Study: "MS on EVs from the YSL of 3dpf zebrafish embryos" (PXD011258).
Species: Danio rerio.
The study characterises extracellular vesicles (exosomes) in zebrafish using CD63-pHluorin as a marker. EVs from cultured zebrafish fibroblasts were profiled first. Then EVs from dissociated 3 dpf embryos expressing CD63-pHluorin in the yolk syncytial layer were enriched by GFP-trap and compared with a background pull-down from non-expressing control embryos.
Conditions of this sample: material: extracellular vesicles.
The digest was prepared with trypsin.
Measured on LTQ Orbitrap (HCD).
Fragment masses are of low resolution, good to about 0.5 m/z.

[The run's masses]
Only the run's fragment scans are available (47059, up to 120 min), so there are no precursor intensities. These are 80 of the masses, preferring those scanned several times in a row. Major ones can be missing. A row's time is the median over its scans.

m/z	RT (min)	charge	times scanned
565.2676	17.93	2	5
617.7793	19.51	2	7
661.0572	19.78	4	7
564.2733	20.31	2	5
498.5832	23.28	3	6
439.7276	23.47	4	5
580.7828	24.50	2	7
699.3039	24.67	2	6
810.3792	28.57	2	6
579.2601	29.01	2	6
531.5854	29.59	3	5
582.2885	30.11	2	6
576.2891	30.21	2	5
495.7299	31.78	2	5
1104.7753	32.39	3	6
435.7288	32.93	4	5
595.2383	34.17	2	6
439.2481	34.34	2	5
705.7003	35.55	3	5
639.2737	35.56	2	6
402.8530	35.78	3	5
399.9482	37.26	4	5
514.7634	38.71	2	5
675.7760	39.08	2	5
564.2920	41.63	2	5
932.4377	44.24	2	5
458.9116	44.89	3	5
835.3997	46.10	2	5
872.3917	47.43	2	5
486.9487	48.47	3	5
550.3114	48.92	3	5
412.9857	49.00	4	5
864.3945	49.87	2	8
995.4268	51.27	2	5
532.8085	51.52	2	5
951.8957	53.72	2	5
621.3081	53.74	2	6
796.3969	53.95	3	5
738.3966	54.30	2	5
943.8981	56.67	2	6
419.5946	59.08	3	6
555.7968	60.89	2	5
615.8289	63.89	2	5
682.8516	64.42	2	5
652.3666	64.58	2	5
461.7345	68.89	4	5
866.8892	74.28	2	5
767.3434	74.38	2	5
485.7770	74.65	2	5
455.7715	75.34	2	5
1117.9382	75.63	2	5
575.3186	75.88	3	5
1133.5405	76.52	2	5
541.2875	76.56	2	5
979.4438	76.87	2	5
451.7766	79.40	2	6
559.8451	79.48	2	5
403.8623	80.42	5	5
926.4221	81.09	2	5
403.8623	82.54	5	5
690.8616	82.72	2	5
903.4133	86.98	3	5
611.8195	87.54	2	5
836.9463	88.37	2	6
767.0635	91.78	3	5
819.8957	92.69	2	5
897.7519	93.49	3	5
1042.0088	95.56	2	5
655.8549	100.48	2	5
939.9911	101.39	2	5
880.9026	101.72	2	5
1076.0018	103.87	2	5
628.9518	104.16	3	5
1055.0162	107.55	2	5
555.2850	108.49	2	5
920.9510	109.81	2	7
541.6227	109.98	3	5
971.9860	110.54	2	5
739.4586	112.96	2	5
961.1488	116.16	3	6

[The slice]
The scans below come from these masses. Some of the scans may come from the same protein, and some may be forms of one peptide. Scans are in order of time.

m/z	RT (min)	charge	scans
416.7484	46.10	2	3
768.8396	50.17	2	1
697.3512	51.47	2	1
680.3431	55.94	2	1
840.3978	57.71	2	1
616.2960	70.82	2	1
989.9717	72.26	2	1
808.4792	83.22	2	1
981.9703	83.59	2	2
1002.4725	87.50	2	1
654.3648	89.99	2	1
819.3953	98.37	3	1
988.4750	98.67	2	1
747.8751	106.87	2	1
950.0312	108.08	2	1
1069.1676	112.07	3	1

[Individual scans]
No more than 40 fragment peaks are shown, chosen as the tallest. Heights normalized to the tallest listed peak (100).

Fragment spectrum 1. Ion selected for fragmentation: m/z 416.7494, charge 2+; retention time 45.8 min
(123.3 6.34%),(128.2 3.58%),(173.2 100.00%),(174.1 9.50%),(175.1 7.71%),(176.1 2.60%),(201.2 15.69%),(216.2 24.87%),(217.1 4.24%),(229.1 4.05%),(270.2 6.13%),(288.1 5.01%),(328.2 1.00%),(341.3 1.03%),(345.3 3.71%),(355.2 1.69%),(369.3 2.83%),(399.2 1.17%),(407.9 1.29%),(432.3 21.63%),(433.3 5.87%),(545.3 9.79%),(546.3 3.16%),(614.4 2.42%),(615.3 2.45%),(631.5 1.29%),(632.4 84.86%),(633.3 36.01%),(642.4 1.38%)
Suggested sequence: unidentified

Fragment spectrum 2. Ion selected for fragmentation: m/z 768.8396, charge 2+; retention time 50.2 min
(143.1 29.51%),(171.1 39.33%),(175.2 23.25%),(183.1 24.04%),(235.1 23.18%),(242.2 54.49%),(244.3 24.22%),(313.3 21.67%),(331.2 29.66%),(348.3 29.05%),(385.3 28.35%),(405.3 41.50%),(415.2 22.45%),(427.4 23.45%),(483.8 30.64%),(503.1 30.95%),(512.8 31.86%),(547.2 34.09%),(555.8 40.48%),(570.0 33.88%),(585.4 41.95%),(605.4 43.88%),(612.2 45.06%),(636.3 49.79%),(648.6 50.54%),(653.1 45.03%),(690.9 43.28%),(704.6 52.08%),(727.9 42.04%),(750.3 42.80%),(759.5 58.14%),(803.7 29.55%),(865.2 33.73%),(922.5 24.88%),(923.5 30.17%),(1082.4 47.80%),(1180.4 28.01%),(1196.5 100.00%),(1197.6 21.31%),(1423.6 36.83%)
Suggested sequence: IGAVNC[Carbamidomethyl]GDNGMLC[Carbamidomethyl]R (confidence 99%)
Labelled peaks:
175.2,y1
636.3,y5
750.3,y6
922.5,y8
1082.4,y9
1196.5,y10
648.6,y11²⁺
1423.6,y13
171.1,b2
242.2,b3
143.1,a2
313.3,a4
427.4,a5
759.5,precursor-H2O²⁺
1197.6,y10 M+1

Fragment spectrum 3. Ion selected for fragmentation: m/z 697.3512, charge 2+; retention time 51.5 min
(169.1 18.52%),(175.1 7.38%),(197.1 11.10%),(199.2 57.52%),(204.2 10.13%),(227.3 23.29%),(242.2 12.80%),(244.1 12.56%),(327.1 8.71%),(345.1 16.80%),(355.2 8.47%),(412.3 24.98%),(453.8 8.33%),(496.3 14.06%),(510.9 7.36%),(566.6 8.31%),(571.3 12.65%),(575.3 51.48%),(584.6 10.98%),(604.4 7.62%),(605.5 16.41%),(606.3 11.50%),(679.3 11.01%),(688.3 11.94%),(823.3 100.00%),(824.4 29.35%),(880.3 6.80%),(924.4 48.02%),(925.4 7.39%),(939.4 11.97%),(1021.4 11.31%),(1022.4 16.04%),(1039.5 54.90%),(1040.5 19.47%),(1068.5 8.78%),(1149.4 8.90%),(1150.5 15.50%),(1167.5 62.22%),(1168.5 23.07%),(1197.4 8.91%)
Suggested sequence: LIQDTPTESSFR (confidence 99%)
Labelled peaks:
175.1,y1
496.3,y4
823.3,y7
412.3,y7²⁺
924.4,y8
1039.5,y9
1167.5,y10
584.6,y10²⁺
227.3,b2
355.2,b3
571.3,b5
453.8,y8-H2O²⁺
1021.4,y9-H2O
1022.4,y9-NH3
1150.5,y10-NH3
575.3,y10-H2O²⁺
880.3,b8-H2O
199.2,a2
688.3,precursor-H2O²⁺
824.4,y7 M+1
925.4,y8 M+1
1040.5,y9 M+1
1168.5,y10 M+1

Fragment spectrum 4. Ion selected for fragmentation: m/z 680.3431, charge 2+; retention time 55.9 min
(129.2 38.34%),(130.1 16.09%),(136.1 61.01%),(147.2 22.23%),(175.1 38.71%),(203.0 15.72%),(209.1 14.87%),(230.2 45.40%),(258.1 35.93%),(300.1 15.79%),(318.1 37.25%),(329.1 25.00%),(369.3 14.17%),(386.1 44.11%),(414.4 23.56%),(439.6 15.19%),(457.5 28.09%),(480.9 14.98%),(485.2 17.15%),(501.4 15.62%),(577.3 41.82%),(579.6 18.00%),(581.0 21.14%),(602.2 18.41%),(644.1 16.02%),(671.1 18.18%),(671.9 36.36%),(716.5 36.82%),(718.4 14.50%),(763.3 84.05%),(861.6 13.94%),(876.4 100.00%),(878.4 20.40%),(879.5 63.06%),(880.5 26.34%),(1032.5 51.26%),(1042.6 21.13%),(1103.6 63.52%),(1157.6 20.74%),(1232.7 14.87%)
Suggested sequence: DSDYYNTLLKK (confidence 99%)
Labelled peaks:
147.2,y1
501.4,y4
602.2,y5
716.5,y6
879.5,y7
1042.6,y8
1157.6,y9
579.6,y9²⁺
203.0,b2
318.1,b3
480.9,b4
644.1,b5
129.2,y1-H2O
861.6,y7-H2O
300.1,b3-H2O
175.1,a2
671.1,precursor-H2O²⁺
136.1,imm Y
880.5,y7 M+1

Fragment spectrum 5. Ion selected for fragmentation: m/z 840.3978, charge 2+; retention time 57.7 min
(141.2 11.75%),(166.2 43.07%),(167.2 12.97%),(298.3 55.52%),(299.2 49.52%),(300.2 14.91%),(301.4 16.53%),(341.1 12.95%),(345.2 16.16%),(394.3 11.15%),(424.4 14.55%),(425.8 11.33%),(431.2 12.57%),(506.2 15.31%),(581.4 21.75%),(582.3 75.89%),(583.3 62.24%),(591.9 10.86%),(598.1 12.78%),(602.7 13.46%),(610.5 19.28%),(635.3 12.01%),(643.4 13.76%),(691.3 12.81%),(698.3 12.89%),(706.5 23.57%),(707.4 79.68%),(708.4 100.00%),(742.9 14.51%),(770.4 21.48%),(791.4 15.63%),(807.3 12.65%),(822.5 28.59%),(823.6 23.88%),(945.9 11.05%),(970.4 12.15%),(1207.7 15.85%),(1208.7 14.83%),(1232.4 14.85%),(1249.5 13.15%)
Suggested sequence: [Gln->pyro-Glu]-QGSLHEGDEIAEINGK (confidence 90%)
Labelled peaks:
431.2,y4
506.2,b5
635.3,b6
807.3,b8
1249.5,b12
970.4,y9-H2O
1232.4,b12-NH3
141.2,a2
341.1,a4

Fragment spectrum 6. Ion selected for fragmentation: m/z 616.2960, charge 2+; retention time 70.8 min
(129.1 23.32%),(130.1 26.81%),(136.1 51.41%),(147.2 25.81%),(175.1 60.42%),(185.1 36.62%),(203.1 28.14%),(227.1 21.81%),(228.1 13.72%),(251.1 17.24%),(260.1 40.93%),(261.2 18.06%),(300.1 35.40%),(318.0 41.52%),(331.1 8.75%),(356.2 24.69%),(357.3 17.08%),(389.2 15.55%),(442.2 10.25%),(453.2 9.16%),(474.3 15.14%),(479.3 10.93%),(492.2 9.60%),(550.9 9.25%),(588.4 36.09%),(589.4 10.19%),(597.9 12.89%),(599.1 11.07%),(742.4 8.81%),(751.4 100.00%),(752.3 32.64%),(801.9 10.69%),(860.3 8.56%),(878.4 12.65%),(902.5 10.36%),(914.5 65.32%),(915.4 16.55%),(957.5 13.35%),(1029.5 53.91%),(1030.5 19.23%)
Compared with scan 4, this peptide measures about 128.09 Da lighter. Recurring here: that scan's b2, b3 and y1. Shifted by that mass: scan 4's y5 to 474.3 (y4 here), y6 to 588.4 (y5 here), y7 to 751.4 (y6 here), y8 to 914.5 (y7 here), y9 to 1029.5 (y8 here).
Suggested sequence: DSDYYNTLLK (confidence 99%)
Labelled peaks:
147.2,y1
260.1,y2
474.3,y4
588.4,y5
751.4,y6
914.5,y7
1029.5,y8
203.1,b2
318.0,b3
129.1,y1-H2O
130.1,y1-NH3
356.2,y3-NH3
185.1,b2-H2O
300.1,b3-H2O
175.1,a2
453.2,a4
136.1,imm Y
589.4,y5 M+1
752.3,y6 M+1
915.4,y7 M+1
1030.5,y8 M+1

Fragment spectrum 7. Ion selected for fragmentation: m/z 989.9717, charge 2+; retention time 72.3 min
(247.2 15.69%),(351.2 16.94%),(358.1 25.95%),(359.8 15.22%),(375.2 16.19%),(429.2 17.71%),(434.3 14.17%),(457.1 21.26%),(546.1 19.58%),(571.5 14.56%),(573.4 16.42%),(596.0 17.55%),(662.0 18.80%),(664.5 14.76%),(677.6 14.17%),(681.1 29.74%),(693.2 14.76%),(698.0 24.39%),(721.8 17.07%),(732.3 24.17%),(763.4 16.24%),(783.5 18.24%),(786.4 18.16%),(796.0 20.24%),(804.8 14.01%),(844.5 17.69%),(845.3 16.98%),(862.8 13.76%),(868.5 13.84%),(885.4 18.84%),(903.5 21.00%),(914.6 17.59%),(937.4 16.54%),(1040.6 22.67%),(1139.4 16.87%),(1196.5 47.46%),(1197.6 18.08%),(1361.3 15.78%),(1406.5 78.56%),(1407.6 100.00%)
Suggested sequence: QVM[Oxidation]VVPIGPTC[Carbamidomethyl]DEYAQR (confidence 90%)
Labelled peaks:
1139.4,y9
1196.5,y10
1406.5,y12
375.2,b3
573.4,b5
783.5,b7
937.4,b9
358.1,b3-NH3
457.1,b4-NH3
1197.6,y10 M+1

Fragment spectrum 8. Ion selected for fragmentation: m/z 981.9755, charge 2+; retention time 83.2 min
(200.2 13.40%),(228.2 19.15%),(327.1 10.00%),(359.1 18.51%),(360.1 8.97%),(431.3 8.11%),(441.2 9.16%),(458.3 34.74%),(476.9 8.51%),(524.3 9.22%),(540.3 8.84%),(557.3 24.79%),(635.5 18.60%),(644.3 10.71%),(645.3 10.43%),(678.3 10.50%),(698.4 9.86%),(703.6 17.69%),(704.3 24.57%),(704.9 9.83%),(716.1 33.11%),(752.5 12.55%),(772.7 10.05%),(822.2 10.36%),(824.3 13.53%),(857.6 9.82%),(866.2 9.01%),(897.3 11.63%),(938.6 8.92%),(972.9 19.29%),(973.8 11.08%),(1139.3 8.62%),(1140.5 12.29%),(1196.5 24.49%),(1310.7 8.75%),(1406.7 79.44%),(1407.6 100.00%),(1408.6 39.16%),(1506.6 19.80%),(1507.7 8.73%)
Compared with scan 7, the neutral mass is about 15.99 Da lighter. Recurring here: that scan's y10 and y12. Moved by the same mass: scan 7's b3 to 359.1, b5 to 557.3.
Suggested sequence: QVMVVPIGPTC[Carbamidomethyl]DEYAQR (confidence 90%)
Labelled peaks:
1196.5,y10
1406.7,y12
228.2,b2
359.1,b3
458.3,b4
557.3,b5
441.2,b4-NH3
540.3,b5-NH3
200.2,a2
972.9,precursor-H2O²⁺

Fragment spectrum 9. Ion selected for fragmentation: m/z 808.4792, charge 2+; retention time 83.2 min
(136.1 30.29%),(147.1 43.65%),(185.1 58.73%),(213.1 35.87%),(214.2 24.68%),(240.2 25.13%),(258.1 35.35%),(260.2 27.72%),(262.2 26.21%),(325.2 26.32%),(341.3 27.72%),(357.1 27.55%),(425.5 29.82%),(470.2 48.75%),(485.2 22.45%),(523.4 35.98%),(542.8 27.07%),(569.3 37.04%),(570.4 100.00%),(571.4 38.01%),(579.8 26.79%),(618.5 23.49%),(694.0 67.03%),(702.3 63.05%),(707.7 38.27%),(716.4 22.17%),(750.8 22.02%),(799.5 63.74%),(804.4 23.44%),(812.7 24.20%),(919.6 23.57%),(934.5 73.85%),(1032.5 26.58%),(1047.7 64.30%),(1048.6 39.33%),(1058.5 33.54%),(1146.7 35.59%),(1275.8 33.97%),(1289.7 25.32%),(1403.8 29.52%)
Suggested sequence: LVQEVLNLHPNLVK (confidence 99%)
Labelled peaks:
147.1,y1
570.4,y5
707.7,y6
934.5,y8
1047.7,y9
1146.7,y10
1275.8,y11
1403.8,y12
702.3,y12²⁺
213.1,b2
470.2,b4
569.3,b5
185.1,a2
341.3,b3 or y3-H2O
799.5,precursor-H2O²⁺
571.4,y5 M+1
1048.6,y9 M+1

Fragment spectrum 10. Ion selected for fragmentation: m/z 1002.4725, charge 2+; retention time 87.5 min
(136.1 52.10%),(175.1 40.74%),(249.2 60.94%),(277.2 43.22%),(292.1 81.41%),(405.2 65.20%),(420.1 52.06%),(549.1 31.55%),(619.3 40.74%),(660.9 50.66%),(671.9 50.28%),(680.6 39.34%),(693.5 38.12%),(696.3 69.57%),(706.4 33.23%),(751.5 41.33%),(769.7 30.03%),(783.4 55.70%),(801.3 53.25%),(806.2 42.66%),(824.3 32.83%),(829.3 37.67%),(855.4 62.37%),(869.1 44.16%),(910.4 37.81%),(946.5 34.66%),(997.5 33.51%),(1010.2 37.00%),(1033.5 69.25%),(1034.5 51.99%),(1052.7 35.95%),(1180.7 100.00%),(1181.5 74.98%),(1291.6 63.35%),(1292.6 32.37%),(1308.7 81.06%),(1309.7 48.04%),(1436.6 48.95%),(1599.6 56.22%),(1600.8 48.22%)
Suggested sequence: IYQYQQFSYSFSSVEK (confidence 99%)
Labelled peaks:
549.1,y5
783.4,y7
946.5,y8
1033.5,y9
1180.7,y10
1308.7,y11
1436.6,y12
1599.6,y13
277.2,b2
405.2,b3
824.3,b6
249.2,a2
696.3,y6 or b5
136.1,imm Y
1034.5,y9 M+1
1181.5,y10 M+1
1309.7,y11 M+1
1600.8,y13 M+1

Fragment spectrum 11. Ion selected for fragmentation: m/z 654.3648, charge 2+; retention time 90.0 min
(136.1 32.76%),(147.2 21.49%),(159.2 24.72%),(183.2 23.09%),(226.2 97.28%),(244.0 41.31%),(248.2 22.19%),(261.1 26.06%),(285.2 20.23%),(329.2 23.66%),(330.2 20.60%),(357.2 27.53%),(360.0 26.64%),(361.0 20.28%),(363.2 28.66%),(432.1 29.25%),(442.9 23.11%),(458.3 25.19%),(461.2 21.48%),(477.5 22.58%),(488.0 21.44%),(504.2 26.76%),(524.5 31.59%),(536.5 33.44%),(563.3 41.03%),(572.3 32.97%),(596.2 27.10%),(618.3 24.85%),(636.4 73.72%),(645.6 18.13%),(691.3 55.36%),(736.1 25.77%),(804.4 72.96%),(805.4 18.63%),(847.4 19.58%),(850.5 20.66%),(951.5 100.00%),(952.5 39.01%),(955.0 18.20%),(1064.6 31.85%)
Suggested sequence: GSVLFIQSLDTK (confidence 99%)
Labelled peaks:
147.2,y1
248.2,y2
363.2,y3
563.3,y5
691.3,y6
804.4,y7
951.5,y8
1064.6,y9
244.0,b3
357.2,b4
504.2,b5
458.3,y4-H2O
226.2,b3-H2O
329.2,a4
645.6,precursor-H2O²⁺
805.4,y7 M+1
952.5,y8 M+1

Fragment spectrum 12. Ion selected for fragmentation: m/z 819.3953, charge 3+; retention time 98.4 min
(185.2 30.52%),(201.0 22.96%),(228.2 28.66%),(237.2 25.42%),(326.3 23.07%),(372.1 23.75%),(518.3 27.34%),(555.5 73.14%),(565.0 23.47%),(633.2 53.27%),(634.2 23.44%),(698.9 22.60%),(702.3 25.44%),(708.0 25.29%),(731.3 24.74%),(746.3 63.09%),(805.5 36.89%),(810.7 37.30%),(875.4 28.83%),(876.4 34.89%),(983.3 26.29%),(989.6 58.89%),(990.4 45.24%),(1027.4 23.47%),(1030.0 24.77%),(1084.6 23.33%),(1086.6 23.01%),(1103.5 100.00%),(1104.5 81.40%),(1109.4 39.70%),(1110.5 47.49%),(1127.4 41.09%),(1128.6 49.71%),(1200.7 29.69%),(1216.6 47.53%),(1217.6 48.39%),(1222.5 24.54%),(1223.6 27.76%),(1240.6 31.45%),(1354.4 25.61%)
Suggested sequence: TYAHYFDQTIINNEIDETIR (confidence 99%)
Labelled peaks:
518.3,y4
633.2,y5
746.3,y6
875.4,y7
989.6,y8
1103.5,y9
1216.6,y10
708.0,y17³⁺
731.3,y18³⁺
1127.4,b9
1240.6,b10
372.1,y3-NH3
1086.6,y9-NH3
228.2,b4-H2O²⁺
1109.4,b9-H2O
1110.5,b9-NH3
1222.5,b10-H2O
1223.6,b10-NH3
237.2,b4²⁺ or a2
634.2,y5 M+1
990.4,y8 M+1
1104.5,y9 M+1

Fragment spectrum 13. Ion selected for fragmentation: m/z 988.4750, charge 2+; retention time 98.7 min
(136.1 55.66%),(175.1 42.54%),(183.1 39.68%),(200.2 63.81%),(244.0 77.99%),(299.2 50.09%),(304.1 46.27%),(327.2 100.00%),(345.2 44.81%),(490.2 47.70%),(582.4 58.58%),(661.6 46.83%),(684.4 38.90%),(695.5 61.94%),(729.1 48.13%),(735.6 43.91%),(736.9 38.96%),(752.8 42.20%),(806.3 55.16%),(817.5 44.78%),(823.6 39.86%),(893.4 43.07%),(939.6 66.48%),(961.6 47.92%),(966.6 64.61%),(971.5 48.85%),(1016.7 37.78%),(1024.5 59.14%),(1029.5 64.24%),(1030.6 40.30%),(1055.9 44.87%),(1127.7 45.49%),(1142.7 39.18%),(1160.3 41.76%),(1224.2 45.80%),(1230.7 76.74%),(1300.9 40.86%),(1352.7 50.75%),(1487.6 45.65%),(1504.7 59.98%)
Suggested sequence: YYYWASNPLESSGITPK (confidence 90%)
Labelled peaks:
244.0,y2
345.2,y3
1142.7,y11
1300.9,y13
327.2,b2
490.2,b3
299.2,a2

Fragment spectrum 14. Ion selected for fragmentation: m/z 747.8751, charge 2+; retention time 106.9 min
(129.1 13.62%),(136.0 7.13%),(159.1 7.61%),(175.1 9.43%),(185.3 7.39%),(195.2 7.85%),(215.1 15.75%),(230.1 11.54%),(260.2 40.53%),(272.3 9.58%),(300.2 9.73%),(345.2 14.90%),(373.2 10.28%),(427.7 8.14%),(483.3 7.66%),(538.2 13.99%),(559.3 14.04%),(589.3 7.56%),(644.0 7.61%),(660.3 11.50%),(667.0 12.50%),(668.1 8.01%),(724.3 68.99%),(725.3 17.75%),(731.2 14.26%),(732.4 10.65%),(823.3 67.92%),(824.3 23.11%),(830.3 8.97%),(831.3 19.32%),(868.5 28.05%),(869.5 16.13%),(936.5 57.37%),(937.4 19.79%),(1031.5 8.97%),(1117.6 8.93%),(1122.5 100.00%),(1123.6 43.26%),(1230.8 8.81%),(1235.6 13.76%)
Suggested sequence: GAMIWIVGEYAER (confidence 99%)
Labelled peaks:
175.1,y1
538.2,y4
724.3,y6
823.3,y7
936.5,y8
1122.5,y9
1235.6,y10
129.1,b2
260.2,b3
373.2,b4
559.3,b5
345.2,a4
136.0,imm Y
159.1,imm W
725.3,y6 M+1
824.3,y7 M+1
937.4,y8 M+1
1123.6,y9 M+1

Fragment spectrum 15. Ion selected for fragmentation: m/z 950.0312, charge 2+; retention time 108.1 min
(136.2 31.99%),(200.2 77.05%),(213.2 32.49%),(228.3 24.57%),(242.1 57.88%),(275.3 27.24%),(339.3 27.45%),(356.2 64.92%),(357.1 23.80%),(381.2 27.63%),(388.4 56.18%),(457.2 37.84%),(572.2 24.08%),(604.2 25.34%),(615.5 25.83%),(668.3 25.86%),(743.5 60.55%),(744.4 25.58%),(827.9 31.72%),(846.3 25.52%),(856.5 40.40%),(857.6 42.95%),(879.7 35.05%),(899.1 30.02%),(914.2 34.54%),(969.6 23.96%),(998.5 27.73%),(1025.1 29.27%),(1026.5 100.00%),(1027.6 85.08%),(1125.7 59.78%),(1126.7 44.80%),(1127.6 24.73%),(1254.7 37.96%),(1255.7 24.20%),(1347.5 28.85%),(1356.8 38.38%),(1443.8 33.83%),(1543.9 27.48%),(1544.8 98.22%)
Suggested sequence: NLQTSTEVGLIQQVLQK (confidence 99%)
Labelled peaks:
275.3,y2
388.4,y3
615.5,y5
743.5,y6
856.5,y7
969.6,y8
1026.5,y9
1125.7,y10
1254.7,y11
1543.9,y14
228.3,b2
356.2,b3
457.2,b4
200.2,a2
744.4,y6 M+1
1126.7,y10 M+1
1255.7,y11 M+1

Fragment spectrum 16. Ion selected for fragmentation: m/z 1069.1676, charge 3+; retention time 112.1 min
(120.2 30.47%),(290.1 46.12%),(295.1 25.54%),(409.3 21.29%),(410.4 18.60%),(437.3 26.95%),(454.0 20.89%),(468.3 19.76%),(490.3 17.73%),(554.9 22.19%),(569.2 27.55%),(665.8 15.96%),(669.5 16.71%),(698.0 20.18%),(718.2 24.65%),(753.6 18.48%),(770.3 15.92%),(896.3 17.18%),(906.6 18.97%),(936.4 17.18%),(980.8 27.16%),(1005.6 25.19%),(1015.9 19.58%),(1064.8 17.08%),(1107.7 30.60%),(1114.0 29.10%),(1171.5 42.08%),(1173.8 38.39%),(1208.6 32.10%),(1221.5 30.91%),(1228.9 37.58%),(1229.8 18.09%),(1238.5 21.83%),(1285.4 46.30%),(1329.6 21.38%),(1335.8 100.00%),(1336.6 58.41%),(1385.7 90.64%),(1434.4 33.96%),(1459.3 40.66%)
Suggested sequence: AAFFVTLDDSEQRYEPDNPIQSLDSYGK (confidence 90%)
Labelled peaks:
569.2,y5
1107.7,y10
1221.5,y11
1336.6,y12
1005.6,y17²⁺
1114.0,y19²⁺
1171.5,y20²⁺
1228.9,y21²⁺
1285.4,y22²⁺
1335.8,y23²⁺
290.1,b3
437.3,b4
409.3,a4
120.2,imm F

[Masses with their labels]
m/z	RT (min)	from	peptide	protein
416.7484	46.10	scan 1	unassigned	-
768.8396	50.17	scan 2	IGAVNC[Carbamidomethyl]GDNGMLC[Carbamidomethyl]R	dnajc10
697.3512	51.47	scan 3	LIQDTPTESSFR	cpda
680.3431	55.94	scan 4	DSDYYNTLLKK	ap2b1
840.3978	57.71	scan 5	[Gln->pyro-Glu]-QGSLHEGDEIAEINGK	a variant or close relative of caska
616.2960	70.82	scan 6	DSDYYNTLLK	ap2b1
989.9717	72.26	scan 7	QVM[Oxidation]VVPIGPTC[Carbamidomethyl]DEYAQR	tars1
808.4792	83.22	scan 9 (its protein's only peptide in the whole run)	LVQEVLNLHPNLVK	lamp1b (rests on one peptide)
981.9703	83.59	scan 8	QVMVVPIGPTC[Carbamidomethyl]DEYAQR	tars1
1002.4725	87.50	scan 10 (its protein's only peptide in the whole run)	IYQYQQFSYSFSSVEK	pcyox1 (rests on one peptide)
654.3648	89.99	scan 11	GSVLFIQSLDTK	dnajc10
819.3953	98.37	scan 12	TYAHYFDQTIINNEIDETIR	caska
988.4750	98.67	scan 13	YYYWASNPLESSGITPK	nbeaa
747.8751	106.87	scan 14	GAMIWIVGEYAER	ap2b1
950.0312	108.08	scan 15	NLQTSTEVGLIQQVLQK	nbeaa
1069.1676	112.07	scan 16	AAFFVTLDDSEQRYEPDNPIQSLDSYGK	cpt1ab

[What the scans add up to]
- Scans 2 and 11: 2 peptides of DnaJ homolog subfamily C member 10 (dnajc10, A4IG47). These scans cover residues 180-193 and 323-334 of its 791 residues.
- Scans 4, 6 and 14: 3 peptides of AP complex subunit beta (ap2b1, Q6NYJ9). These scans cover residues 273-283 and 446-458 of its 951 residues.
- Scans 5 and 12: 2 peptides of Peripheral plasma membrane protein CASK (caska, A0A8M6Z0S9) or of its close relatives.
- Scans 13 and 15: 2 peptides of Neurobeachin (nbeaa, E7EZD1). These scans cover residues 146-162 and 645-661 of its 2998 residues.